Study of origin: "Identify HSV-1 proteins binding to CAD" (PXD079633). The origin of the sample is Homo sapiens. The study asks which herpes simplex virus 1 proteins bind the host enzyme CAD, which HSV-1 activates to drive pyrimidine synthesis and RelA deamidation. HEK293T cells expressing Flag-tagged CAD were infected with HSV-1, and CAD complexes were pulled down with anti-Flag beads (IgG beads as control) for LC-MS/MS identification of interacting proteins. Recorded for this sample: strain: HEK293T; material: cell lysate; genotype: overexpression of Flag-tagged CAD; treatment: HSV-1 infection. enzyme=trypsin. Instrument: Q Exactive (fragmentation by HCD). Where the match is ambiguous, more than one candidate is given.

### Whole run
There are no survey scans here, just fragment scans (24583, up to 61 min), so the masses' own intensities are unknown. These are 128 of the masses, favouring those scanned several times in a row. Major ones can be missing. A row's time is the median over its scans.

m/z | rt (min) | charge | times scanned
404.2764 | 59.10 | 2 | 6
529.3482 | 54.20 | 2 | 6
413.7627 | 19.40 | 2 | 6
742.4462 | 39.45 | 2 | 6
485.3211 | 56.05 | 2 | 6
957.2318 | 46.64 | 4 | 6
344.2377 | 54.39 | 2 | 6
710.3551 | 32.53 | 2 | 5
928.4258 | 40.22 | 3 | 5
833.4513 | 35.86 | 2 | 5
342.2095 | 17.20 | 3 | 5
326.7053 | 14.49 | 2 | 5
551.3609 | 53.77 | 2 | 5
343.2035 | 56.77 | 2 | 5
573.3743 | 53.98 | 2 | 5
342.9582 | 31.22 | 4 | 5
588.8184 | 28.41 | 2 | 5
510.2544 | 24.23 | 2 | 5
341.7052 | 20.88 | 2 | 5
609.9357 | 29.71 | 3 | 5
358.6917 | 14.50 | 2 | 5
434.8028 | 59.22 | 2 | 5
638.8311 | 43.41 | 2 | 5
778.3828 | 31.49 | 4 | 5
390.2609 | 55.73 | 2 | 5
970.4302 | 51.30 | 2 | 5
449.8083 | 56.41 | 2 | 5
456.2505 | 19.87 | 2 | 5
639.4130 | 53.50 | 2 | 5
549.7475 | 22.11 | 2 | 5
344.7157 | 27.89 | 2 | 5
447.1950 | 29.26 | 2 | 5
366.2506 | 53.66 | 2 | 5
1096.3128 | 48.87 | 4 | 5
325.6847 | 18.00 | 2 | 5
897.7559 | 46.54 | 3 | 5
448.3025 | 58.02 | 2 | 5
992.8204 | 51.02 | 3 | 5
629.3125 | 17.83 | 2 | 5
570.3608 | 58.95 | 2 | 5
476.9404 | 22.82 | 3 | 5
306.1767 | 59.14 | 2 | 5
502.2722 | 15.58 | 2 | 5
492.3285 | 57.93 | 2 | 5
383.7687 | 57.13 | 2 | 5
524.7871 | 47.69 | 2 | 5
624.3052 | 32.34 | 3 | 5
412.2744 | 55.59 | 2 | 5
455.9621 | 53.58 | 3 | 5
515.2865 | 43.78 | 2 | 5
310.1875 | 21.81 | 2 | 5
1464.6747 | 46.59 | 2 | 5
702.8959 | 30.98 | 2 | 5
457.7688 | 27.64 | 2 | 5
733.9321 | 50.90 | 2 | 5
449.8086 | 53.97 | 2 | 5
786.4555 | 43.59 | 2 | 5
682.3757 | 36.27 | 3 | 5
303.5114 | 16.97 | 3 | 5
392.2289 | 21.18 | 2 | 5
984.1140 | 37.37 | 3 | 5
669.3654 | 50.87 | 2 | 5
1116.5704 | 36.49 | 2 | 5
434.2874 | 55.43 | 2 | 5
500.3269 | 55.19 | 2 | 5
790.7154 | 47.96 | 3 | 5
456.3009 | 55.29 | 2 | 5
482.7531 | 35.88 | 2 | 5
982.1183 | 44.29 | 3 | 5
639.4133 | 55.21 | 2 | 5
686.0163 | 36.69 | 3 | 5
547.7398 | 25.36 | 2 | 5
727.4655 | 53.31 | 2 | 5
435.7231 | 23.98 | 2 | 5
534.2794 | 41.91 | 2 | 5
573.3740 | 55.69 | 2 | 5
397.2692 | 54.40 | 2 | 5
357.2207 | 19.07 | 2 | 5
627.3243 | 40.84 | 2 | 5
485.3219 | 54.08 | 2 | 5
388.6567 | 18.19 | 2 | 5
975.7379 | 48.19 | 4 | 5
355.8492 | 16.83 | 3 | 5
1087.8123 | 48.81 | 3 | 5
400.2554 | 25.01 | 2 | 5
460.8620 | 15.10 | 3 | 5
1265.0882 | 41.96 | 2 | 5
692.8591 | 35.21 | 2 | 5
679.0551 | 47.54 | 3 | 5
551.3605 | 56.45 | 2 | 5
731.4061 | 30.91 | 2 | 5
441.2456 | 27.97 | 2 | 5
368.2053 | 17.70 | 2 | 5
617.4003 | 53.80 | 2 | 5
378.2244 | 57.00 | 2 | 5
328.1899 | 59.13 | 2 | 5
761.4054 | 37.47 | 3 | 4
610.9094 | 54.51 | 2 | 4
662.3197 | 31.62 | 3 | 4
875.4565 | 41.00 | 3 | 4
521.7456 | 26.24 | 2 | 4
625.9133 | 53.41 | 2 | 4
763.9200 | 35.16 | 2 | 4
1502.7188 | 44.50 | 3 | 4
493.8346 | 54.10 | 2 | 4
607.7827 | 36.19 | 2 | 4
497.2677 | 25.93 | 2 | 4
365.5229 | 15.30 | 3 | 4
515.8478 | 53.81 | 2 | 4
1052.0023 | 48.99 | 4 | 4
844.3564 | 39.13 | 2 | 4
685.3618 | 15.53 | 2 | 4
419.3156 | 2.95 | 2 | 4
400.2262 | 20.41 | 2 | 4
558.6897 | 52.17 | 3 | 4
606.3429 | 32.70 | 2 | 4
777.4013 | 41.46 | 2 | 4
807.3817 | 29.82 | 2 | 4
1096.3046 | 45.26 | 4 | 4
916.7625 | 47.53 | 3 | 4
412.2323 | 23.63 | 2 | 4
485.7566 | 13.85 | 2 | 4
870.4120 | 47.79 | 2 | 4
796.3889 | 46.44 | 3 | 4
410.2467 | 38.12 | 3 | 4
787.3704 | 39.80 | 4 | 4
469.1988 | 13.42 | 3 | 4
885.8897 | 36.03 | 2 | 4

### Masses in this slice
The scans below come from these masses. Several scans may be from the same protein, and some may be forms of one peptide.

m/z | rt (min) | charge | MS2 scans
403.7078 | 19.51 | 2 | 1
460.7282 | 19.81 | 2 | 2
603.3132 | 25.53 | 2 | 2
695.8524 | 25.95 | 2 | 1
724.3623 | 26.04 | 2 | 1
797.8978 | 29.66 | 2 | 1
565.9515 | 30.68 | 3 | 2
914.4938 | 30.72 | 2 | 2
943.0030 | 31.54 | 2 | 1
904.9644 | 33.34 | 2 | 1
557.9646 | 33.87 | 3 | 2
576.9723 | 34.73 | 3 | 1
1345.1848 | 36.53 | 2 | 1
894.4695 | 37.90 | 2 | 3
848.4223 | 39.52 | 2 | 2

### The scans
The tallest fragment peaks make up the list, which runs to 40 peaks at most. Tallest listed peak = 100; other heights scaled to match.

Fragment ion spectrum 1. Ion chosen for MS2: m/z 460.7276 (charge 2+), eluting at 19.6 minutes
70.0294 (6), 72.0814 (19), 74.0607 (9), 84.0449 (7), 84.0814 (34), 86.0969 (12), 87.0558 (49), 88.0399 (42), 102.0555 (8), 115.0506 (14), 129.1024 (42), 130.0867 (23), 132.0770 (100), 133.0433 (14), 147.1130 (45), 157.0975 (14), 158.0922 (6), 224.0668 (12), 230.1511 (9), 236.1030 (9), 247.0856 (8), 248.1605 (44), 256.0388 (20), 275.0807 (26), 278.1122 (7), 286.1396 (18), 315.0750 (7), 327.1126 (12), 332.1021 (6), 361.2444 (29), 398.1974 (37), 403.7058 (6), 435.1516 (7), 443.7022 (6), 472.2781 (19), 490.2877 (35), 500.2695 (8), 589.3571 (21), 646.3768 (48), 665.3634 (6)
Peak identities: 147.1130 [y1], 248.1605 [y2], 361.2444 [y3], 490.2877 [y4], 589.3571 [y5], 646.3768 [y6], 403.7058 [y7++], 275.0807 [b2], 332.1021 [b3], 129.1024 [y1-H2O], 130.0867 [y1-NH3], 230.1511 [y2-H2O], 472.2781 [y4-H2O], 315.0750 [b3-NH3], 87.0558 [a1], 247.0856 [a2], 157.0975 [internal GV], 286.1396 [internal GVE], 72.0814 [imm V], 74.0607 [imm T], 84.0449 [imm E-H2O], 84.0814 [imm K-NH3], 86.0969 [imm L/I], 102.0555 [imm E], 133.0433 [imm C(cam)]
Matches:
#1 NC(cam)GVELTK 99%

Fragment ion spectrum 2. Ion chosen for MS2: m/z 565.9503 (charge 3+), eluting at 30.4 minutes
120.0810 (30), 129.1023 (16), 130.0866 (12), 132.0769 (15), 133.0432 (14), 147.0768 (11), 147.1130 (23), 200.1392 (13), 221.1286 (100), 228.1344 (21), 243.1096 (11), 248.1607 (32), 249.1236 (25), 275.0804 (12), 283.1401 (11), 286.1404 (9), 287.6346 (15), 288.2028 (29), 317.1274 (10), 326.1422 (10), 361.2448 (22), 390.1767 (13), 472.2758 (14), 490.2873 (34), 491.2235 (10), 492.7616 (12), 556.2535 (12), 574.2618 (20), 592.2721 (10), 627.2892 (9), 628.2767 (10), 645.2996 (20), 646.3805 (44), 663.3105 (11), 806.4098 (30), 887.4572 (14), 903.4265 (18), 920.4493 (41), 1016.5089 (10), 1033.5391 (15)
Compared with scan 1, this peptide measures about 775.39 Da heavier. The peaks in common include that scan's y1, y2, y3, y4 and y6.
Peak identities: 147.1130 [y1], 248.1607 [y2], 361.2448 [y3], 490.2873 [y4], 646.3805 [y6], 806.4098 [y7], 920.4493 [y8], 1033.5391 [y9], 249.1236 [b2], 491.2235 [b5], 592.2721 [b6], 663.3105 [b7], 129.1023 [y1-H2O], 130.0866 [y1-NH3], 472.2758 [y4-H2O], 903.4265 [y8-NH3], 1016.5089 [y9-NH3], 574.2618 [b6-H2O], 645.2996 [b7-H2O], 221.1286 [a2], 200.1392 [internal LN-CO], 228.1344 [internal LN], 243.1096 [internal GGQ], 275.0804 [internal NC(cam)], 286.1404 [internal GVE], 317.1274 [internal C(cam)GV], 390.1767 [internal FGGQ], 120.0810 [imm F], 133.0432 [imm C(cam)]
Matches:
#1 TFGGQTALNC(cam)GVELTK 99%

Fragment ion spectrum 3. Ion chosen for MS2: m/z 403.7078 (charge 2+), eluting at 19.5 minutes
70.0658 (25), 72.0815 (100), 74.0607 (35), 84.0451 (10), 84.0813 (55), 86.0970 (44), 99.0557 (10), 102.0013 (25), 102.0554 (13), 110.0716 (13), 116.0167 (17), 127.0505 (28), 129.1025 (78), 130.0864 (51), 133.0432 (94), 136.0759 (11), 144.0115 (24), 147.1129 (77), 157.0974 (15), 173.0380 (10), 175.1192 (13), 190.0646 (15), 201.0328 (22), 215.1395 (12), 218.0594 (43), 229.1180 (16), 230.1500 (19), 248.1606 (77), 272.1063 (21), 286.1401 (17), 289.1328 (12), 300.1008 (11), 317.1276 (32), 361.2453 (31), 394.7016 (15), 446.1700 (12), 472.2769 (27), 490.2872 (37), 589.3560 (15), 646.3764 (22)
Compared with scan 1, the neutral mass is about 114.04 Da lighter. Shared peaks include that scan's y1, y2, y3, y4, y5 and y6. Shifted by that mass: that scan's b3 to 218.0594 (b2 here).
Peak identities: 147.1129 [y1], 248.1606 [y2], 361.2453 [y3], 490.2872 [y4], 589.3560 [y5], 646.3764 [y6], 218.0594 [b2], 317.1276 [b3], 446.1700 [b4], 129.1025 [y1-H2O], 130.0864 [y1-NH3], 230.1500 [y2-H2O], 472.2769 [y4-H2O], 133.0432 [a1], 190.0646 [a2], 289.1328 [a3], 394.7016 [p-H2O++], 157.0974 [internal GV], 215.1395 [internal LT], 229.1180 [internal VE], 286.1401 [internal GVE], 72.0815 [imm V], 74.0607 [imm T], 84.0451 [imm E-H2O], 84.0813 [imm K-NH3], 86.0970 [imm L/I], 102.0554 [imm E]
Matches:
#1 C(cam)GVELTK 99%

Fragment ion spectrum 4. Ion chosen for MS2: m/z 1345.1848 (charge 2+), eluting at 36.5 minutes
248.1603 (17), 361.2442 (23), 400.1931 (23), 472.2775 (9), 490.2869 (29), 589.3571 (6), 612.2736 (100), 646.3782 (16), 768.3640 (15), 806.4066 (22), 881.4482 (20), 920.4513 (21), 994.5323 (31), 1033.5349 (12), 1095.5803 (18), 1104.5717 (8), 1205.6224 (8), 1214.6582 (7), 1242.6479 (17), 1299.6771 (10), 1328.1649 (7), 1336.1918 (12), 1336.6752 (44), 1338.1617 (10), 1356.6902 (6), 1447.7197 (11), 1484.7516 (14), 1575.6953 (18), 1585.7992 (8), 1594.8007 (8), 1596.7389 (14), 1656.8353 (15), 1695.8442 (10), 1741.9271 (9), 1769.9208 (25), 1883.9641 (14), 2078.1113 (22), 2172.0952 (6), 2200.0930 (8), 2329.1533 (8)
Compared with scan 2, this peptide measures about 993.53 Da heavier. Shared peaks include that scan's y2, y3, y4, y6, y7, y8 and y9. Moved by the same mass: that scan's b2 to 1242.6479 (b11 here), b5 to 1484.7516 (b14 here), b6 to 1585.7992 (b15 here), b7 to 1656.8353 (b16 here).
Peak identities: 248.1603 [y2], 361.2442 [y3], 490.2869 [y4], 589.3571 [y5], 646.3782 [y6], 806.4066 [y7], 920.4513 [y8], 1033.5349 [y9], 1104.5717 [y10], 1205.6224 [y11], 1447.7197 [y14], 1594.8007 [y15], 1695.8442 [y16], 2078.1113 [y20], 400.1931 [b3], 612.2736 [b5], 768.3640 [b7], 881.4482 [b8], 994.5323 [b9], 1095.5803 [b10], 1242.6479 [b11], 1299.6771 [b12], 1356.6902 [b13], 1484.7516 [b14], 1585.7992 [b15], 1656.8353 [b16], 1769.9208 [b17], 1883.9641 [b18], 2200.0930 [b21], 472.2775 [y4-H2O], 1214.6582 [a11], 1741.9271 [a17], 2172.0952 [a21], 1336.1918 [p-H2O++], 1336.6752 [p-NH3++]
Matches:
#1 NERPDGVLLTFGGQTALNC(cam)GVELTK 99%

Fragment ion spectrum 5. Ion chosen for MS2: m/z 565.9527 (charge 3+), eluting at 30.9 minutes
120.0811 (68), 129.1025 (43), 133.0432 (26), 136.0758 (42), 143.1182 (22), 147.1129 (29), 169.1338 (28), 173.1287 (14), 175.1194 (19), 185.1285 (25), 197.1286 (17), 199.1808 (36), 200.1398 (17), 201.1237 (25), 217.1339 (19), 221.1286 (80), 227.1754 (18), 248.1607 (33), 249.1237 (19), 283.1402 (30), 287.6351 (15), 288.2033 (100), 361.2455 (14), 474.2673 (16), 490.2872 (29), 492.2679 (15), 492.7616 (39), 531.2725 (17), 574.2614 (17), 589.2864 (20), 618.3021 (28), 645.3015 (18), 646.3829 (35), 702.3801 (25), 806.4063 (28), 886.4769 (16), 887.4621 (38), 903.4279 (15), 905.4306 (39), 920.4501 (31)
The same precursor as scan 2. Recurring here: that scan's b2, y1, y2, y3, y4, y6, y7 and y8.
Peak identities: 147.1129 [y1], 248.1607 [y2], 361.2455 [y3], 490.2872 [y4], 646.3829 [y6], 806.4063 [y7], 920.4501 [y8], 249.1237 [b2], 129.1025 [y1-H2O], 903.4279 [y8-NH3], 574.2614 [b6-H2O], 645.3015 [b7-H2O], 221.1286 [a2], 120.0811 [imm F], 133.0432 [imm C(cam)]
Matches:
#1 TFGGQTALNC(cam)GVELTK 99%

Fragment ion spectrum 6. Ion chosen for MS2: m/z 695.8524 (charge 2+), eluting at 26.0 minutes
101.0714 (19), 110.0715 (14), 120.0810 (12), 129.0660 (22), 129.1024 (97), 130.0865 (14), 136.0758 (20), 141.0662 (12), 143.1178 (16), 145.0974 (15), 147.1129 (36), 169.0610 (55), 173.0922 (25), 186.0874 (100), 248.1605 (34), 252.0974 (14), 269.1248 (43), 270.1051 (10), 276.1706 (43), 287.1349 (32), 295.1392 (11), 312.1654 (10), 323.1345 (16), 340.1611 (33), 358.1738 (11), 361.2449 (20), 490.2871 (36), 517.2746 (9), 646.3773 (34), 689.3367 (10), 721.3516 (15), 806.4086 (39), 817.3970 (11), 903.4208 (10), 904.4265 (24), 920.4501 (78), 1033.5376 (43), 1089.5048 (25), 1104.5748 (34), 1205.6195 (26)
Relative to scan 2, this peptide measures about 305.14 Da lighter. Shared peaks include scan 2's y1, y2, y3, y4, y6, y7, y8 and y9. Shifted by that mass: scan 2's b5 to 186.0874 (b2 here), b6 to 287.1349 (b3 here), b7 to 358.1738 (b4 here).
Peak identities: 147.1129 [y1], 248.1605 [y2], 361.2449 [y3], 490.2871 [y4], 646.3773 [y6], 806.4086 [y7], 920.4501 [y8], 1033.5376 [y9], 517.2746 [y9++], 1104.5748 [y10], 1205.6195 [y11], 186.0874 [b2], 287.1349 [b3], 358.1738 [b4], 129.1024 [y1-H2O], 130.0865 [y1-NH3], 903.4208 [y8-NH3], 169.0610 [b2-NH3], 269.1248 [b3-H2O], 270.1051 [b3-NH3], 340.1611 [b4-H2O], 145.0974 [internal TA-CO], 173.0922 [internal TA], 101.0714 [imm Q]
Matches:
#1 GQTALNC(cam)GVELTK 99%

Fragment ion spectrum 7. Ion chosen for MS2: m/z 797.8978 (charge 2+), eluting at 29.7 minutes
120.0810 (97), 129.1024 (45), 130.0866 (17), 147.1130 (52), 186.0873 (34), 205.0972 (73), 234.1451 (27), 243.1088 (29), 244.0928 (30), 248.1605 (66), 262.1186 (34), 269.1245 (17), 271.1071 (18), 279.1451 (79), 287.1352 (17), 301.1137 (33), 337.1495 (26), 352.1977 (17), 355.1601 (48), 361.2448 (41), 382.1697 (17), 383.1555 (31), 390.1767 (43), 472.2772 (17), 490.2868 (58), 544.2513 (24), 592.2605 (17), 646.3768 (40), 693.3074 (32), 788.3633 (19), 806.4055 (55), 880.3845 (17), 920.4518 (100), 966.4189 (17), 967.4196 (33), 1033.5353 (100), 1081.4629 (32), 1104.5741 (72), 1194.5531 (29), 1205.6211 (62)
Relative to scan 2, the neutral mass is about 101.05 Da lighter. The peaks in common include scan 2's y1, y2, y3, y4, y6, y7, y8 and y9. Moved by the same mass: scan 2's b5 to 390.1767 (b4 here).
Peak identities: 147.1130 [y1], 248.1605 [y2], 361.2448 [y3], 490.2868 [y4], 646.3768 [y6], 806.4055 [y7], 920.4518 [y8], 1033.5353 [y9], 1104.5741 [y10], 1205.6211 [y11], 205.0972 [b2], 262.1186 [b3], 390.1767 [b4], 129.1024 [y1-H2O], 130.0866 [y1-NH3], 472.2772 [y4-H2O], 544.2513 [b6-H2O], 186.0873 [internal GQ], 243.1088 [internal GGQ], 269.1245 [internal GQT-H2O], 287.1352 [internal GQT], 120.0810 [imm F]
Matches:
#1 FGGQTALNC(cam)GVELTK 99%

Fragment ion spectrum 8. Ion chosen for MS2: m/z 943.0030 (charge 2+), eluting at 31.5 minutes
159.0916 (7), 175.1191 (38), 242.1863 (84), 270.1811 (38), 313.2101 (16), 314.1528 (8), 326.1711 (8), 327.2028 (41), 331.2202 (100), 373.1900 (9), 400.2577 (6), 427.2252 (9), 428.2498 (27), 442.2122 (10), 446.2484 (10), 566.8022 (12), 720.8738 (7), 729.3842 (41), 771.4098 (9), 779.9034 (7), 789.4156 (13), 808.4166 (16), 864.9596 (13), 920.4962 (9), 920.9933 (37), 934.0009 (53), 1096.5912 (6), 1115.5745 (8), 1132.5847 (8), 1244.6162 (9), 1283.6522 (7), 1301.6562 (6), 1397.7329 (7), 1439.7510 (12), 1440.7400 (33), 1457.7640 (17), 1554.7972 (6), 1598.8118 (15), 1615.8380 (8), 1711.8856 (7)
Peak identities: 175.1191 [y1], 331.2202 [y2], 446.2484 [y3], 789.4156 [y6], 1132.5847 [y9], 566.8022 [y9++], 1457.7640 [y12], 729.3842 [y12++], 779.9034 [y13++], 1615.8380 [y14], 808.4166 [y14++], 864.9596 [y15++], 270.1811 [b2], 327.2028 [b3], 428.2498 [b4], 1096.5912 [b10], 1439.7510 [b13], 1554.7972 [b14], 313.2101 [y2-H2O], 771.4098 [y6-H2O], 1115.5745 [y9-NH3], 1244.6162 [y10-NH3], 1440.7400 [y12-NH3], 720.8738 [y12-NH3++], 1598.8118 [y14-NH3], 1711.8856 [y15-NH3], 242.1863 [a2], 400.2577 [a4], 934.0009 [p-H2O++], 326.1711 [internal PVE]
Matches:
#1 (cam)-VLGTPVETIELTEDRR 90%

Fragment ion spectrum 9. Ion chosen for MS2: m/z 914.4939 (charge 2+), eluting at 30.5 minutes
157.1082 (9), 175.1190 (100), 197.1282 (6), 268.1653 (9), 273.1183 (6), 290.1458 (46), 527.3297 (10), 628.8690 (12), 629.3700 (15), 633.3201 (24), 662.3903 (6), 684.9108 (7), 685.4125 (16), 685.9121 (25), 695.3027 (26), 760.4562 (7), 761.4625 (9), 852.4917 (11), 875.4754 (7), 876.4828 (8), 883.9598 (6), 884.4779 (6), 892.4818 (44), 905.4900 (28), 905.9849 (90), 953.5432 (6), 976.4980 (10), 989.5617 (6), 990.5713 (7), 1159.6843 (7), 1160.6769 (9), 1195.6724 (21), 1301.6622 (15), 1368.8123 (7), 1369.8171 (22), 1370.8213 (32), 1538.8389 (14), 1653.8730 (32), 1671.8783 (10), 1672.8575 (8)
Peak identities: 175.1190 [y1], 290.1458 [y2], 633.3201 [y5], 976.4980 [y8], 1301.6622 [y11], 1671.8783 [y15], 527.3297 [b5], 852.4917 [b8], 953.5432 [b9], 1195.6724 [b11], 1538.8389 [b14], 1653.8730 [b15], 157.1082 [y1-H2O], 273.1183 [y2-NH3], 905.4900 [p-H2O++], 905.9849 [p-NH3++], 197.1282 [internal PV]
Matches:
#1 RVLGTPVETIELTEDR 90%

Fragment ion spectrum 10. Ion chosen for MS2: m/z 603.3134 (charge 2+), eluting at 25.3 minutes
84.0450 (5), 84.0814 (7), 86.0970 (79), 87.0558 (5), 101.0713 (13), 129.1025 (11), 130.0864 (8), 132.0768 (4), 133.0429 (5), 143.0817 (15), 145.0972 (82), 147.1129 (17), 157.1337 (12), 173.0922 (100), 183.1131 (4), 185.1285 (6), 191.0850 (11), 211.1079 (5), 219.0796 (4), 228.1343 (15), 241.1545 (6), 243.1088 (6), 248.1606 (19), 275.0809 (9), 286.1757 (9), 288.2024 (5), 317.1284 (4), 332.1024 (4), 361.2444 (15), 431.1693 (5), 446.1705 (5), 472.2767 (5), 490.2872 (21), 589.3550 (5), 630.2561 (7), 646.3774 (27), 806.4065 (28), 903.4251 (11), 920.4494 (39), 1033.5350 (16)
Relative to scan 6, the neutral mass is about 185.08 Da lighter. Shared peaks include scan 6's y1, y2, y3, y4, y6, y7, y8 and y9. Shifted by that mass: scan 6's b4 to 173.0922 (b2 here).
Peak identities: 147.1129 [y1], 248.1606 [y2], 361.2444 [y3], 490.2872 [y4], 589.3550 [y5], 646.3774 [y6], 806.4065 [y7], 920.4494 [y8], 1033.5350 [y9], 173.0922 [b2], 286.1757 [b3], 129.1025 [y1-H2O], 130.0864 [y1-NH3], 472.2767 [y4-H2O], 903.4251 [y8-NH3], 145.0972 [a2], 157.1337 [internal AL-CO], 185.1285 [internal AL], 228.1343 [internal LN], 275.0809 [internal NC(cam)], 317.1284 [internal C(cam)GV], 332.1024 [internal NC(cam)G], 431.1693 [internal NC(cam)GV], 446.1705 [internal C(cam)GVE], 84.0450 [imm E-H2O], 84.0814 [imm K-NH3], 86.0970 [imm L/I], 87.0558 [imm N], 133.0429 [imm C(cam)]
Matches:
#1 TALNC(cam)GVELTK 99%

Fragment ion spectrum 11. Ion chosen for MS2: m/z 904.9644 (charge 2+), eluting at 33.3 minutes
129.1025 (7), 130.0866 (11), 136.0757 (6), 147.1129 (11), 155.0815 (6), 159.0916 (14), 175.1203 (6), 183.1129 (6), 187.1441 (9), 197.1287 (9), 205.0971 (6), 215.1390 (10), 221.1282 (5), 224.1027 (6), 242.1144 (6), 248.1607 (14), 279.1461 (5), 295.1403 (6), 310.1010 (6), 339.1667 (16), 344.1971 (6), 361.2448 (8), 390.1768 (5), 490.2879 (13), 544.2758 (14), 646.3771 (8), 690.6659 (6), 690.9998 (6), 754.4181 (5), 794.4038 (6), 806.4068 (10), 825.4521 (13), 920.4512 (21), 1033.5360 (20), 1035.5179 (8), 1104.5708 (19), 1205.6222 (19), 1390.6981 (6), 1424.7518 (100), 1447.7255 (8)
Against scan 5, this peptide measures about 113.08 Da heavier. Recurring here: scan 5's y1, y2, y3, y4, y6, y7 and y8.
Peak identities: 147.1129 [y1], 248.1607 [y2], 361.2448 [y3], 490.2879 [y4], 646.3771 [y6], 806.4068 [y7], 920.4512 [y8], 1033.5360 [y9], 1104.5708 [y10], 1205.6222 [y11], 1390.6981 [y13], 1447.7255 [y14], 215.1390 [b2], 129.1025 [y1-H2O], 130.0866 [y1-NH3], 544.2758 [y10-NH3++], 197.1287 [b2-H2O], 344.1971 [b3-H2O], 187.1441 [a2], 205.0971 [internal FG], 390.1768 [internal FGGQ]
Matches:
#1 LTFGGQTALNC(cam)GVELTK 99%

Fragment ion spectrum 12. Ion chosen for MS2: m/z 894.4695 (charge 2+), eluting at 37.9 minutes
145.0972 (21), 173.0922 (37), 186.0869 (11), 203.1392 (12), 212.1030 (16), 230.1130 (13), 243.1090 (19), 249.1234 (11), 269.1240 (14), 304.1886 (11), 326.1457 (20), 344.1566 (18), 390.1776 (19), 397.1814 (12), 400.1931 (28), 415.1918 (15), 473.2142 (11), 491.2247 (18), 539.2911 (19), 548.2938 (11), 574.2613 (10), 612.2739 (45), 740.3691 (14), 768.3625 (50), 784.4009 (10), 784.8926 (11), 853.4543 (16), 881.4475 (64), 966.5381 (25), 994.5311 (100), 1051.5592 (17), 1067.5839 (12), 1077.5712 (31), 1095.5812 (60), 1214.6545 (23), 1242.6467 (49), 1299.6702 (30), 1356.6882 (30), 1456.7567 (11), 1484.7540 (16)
Against scan 4, the neutral mass is about 901.43 Da lighter. Shared peaks include scan 4's b7, b8, b9, b10, b11, b12, b13 and b14. Moved by the same mass: scan 4's y10 to 203.1392 (y2 here), y11 to 304.1886 (y3 here).
Peak identities: 203.1392 [y2], 304.1886 [y3], 400.1931 [b3], 612.2739 [b5], 768.3625 [b7], 881.4475 [b8], 994.5311 [b9], 1095.5812 [b10], 548.2938 [b10++], 1242.6467 [b11], 1299.6702 [b12], 1356.6882 [b13], 1484.7540 [b14], 1077.5712 [b10-H2O], 539.2911 [b10-H2O++], 784.4009 [b15-H2O++], 784.8926 [b15-NH3++], 740.3691 [a7], 853.4543 [a8], 966.5381 [a9], 1067.5839 [a10], 1214.6545 [a11], 1456.7567 [a14], 145.0972 [internal TA-CO], 173.0922 [internal TA], 186.0869 [internal GQ], 212.1030 [internal QT-H2O], 230.1130 [internal QT], 243.1090 [internal GGQ], 249.1234 [internal TF], 344.1566 [internal GGQT], 390.1776 [internal FGGQ]
Matches:
#1 NERPDGVLLTFGGQTAL 99%

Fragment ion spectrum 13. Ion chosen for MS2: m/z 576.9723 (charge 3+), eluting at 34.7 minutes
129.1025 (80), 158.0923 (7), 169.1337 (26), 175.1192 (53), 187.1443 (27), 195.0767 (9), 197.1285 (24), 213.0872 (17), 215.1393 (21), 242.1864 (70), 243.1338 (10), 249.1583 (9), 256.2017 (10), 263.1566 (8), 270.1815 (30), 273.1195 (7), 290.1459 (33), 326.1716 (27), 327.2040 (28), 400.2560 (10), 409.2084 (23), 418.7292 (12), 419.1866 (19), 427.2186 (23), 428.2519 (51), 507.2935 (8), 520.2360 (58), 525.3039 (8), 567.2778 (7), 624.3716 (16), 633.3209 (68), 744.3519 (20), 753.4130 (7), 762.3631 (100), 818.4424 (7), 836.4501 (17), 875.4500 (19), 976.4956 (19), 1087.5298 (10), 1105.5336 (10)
Against scan 9, this peptide measures about 99.08 Da lighter. The peaks in common include scan 9's y1, y2, y5 and y8. Shifted by that mass: scan 9's b5 to 428.2519 (b4 here), b8 to 753.4130 (b7 here).
Peak identities: 175.1192 [y1], 290.1459 [y2], 419.1866 [y3], 520.2360 [y4], 633.3209 [y5], 762.3631 [y6], 875.4500 [y7], 976.4956 [y8], 1105.5336 [y9], 270.1815 [b2], 327.2040 [b3], 428.2519 [b4], 525.3039 [b5], 624.3716 [b6], 753.4130 [b7], 158.0923 [y1-NH3], 273.1195 [y2-NH3], 744.3519 [y6-H2O], 1087.5298 [y9-H2O], 507.2935 [b5-H2O], 836.4501 [b8-H2O], 129.1025 [a1], 242.1864 [a2], 400.2560 [a4], 169.1337 [internal PV-CO], 187.1443 [internal TI-CO], 197.1285 [internal PV], 215.1393 [internal TI], 243.1338 [internal IE], 326.1716 [internal PVE], 427.2186 [internal TPVE]
Matches:
#1 (cam)-VLGTPVETIELTEDR 75%
#2 something else 25%

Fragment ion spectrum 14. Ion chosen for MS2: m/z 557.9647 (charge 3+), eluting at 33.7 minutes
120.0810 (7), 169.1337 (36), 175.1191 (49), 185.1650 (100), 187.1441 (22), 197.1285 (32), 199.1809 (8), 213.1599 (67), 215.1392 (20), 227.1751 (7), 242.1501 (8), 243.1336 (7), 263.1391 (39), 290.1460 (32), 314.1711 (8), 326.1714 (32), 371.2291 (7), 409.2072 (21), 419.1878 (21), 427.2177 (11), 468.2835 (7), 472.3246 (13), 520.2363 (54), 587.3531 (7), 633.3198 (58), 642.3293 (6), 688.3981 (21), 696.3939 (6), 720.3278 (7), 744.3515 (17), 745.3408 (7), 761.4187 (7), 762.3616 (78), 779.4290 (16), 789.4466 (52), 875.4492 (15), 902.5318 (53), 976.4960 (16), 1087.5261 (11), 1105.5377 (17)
Compared with scan 9, this peptide measures about 156.10 Da lighter. The peaks in common include scan 9's y1, y2, y5 and y8. Moved by the same mass: that scan's b5 to 371.2291 (b4 here), b8 to 696.3939 (b7 here).
Peak identities: 175.1191 [y1], 290.1460 [y2], 419.1878 [y3], 520.2363 [y4], 633.3198 [y5], 762.3616 [y6], 875.4492 [y7], 976.4960 [y8], 1105.5377 [y9], 213.1599 [b2], 371.2291 [b4], 468.2835 [b5], 696.3939 [b7], 744.3515 [y6-H2O], 745.3408 [y6-NH3], 1087.5261 [y9-H2O], 642.3293 [y11-H2O++], 779.4290 [b8-H2O], 185.1650 [a2], 169.1337 [internal PV-CO], 187.1441 [internal TI-CO], 197.1285 [internal PV], 215.1392 [internal TI], 243.1336 [internal IE], 326.1714 [internal PVE], 427.2177 [internal TPVE]
Matches:
#1 VLGTPVETIELTEDR 99%

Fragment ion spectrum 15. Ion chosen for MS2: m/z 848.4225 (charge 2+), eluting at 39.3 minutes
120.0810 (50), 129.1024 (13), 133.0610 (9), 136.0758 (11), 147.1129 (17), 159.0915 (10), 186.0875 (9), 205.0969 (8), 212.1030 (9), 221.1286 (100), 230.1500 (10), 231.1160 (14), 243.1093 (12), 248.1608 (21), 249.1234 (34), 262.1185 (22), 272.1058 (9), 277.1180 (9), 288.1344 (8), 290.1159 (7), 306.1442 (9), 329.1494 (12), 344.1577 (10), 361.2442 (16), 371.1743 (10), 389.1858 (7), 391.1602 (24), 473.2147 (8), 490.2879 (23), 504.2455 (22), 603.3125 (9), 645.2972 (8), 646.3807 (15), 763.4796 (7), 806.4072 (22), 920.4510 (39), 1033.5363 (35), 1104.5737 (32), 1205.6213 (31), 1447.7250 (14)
Same neutral mass as scan 2, at another charge, but 9 min later. Shared peaks include scan 2's y1, y2, y3, y4, y6, y7, y8 and y9.
Peak identities: 147.1129 [y1], 248.1608 [y2], 361.2442 [y3], 490.2879 [y4], 646.3807 [y6], 806.4072 [y7], 920.4510 [y8], 1033.5363 [y9], 1104.5737 [y10], 1205.6213 [y11], 603.3125 [y11++], 1447.7250 [y14], 249.1234 [b2], 306.1442 [b3], 129.1024 [y1-H2O], 230.1500 [y2-H2O], 231.1160 [b2-H2O], 288.1344 [b3-H2O], 473.2147 [b5-H2O], 645.2972 [b7-H2O], 221.1286 [a2], 186.0875 [internal GQ], 205.0969 [internal FG], 243.1093 [internal GGQ], 262.1185 [internal FGG], 344.1577 [internal GGQT], 120.0810 [imm F]
Matches:
#1 TFGGQTALNC(cam)GVELTK 99%

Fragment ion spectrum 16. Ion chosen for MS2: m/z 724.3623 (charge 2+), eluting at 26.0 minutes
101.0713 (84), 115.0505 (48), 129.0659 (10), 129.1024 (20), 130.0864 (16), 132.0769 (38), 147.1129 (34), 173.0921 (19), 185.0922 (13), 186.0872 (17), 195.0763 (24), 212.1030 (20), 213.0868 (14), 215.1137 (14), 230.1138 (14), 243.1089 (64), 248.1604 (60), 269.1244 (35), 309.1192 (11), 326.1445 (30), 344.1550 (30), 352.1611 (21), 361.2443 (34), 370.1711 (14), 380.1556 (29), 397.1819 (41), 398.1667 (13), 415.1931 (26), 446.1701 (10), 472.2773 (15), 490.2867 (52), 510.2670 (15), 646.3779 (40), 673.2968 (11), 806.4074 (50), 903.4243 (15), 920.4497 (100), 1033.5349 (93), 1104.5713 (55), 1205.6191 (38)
Compared with scan 6, the neutral mass is about 57.02 Da heavier. The peaks in common include that scan's y3, y4, y6, y7, y8, y9, y10 and y11. Shifted by that mass: that scan's b2 to 243.1089 (b3 here), b3 to 344.1550 (b4 here), b4 to 415.1931 (b5 here).
Peak identities: 147.1129 [y1], 248.1604 [y2], 361.2443 [y3], 490.2867 [y4], 646.3779 [y6], 806.4074 [y7], 920.4497 [y8], 1033.5349 [y9], 1104.5713 [y10], 1205.6191 [y11], 115.0505 [b2], 243.1089 [b3], 344.1550 [b4], 415.1931 [b5], 129.1024 [y1-H2O], 130.0864 [y1-NH3], 472.2773 [y4-H2O], 903.4243 [y8-NH3], 326.1445 [b4-H2O], 397.1819 [b5-H2O], 398.1667 [b5-NH3], 510.2670 [b6-H2O], 215.1137 [a3], 173.0921 [internal TA], 186.0872 [internal GQ], 212.1030 [internal QT-H2O], 230.1138 [internal QT], 446.1701 [internal C(cam)GVE], 101.0713 [imm Q]
Matches:
#1 GGQTALNC(cam)GVELTK 99%

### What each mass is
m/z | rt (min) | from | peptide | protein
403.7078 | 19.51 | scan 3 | C(cam)GVELTK | CAD
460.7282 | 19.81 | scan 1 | NC(cam)GVELTK | CAD
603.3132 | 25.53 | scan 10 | TALNC(cam)GVELTK | CAD
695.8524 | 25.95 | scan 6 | GQTALNC(cam)GVELTK | CAD
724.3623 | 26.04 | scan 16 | GGQTALNC(cam)GVELTK | CAD
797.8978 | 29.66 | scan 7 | FGGQTALNC(cam)GVELTK | CAD
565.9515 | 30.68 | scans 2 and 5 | TFGGQTALNC(cam)GVELTK | CAD
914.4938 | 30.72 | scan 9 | RVLGTPVETIELTEDR | CAD
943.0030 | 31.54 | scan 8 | (cam)-VLGTPVETIELTEDRR | CAD
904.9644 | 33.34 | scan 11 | LTFGGQTALNC(cam)GVELTK | CAD
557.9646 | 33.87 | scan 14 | VLGTPVETIELTEDR | CAD
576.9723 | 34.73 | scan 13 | (cam)-VLGTPVETIELTEDR (uncertain) | CAD, if the peptide is right
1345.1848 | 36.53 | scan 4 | NERPDGVLLTFGGQTALNC(cam)GVELTK | CAD
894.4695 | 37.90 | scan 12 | NERPDGVLLTFGGQTAL | CAD
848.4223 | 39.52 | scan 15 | TFGGQTALNC(cam)GVELTK | CAD

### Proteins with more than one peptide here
- Scans 1, 2, 3, 4, 5, 6, 7, 8, 9, 10, 11, 12, 14, 15 and 16: 13 peptides of Multifunctional protein CAD (CAD, P27708). These scans cover residues 466-490 and 500-516 of its 2225 residues. Scan 13 may belong here too.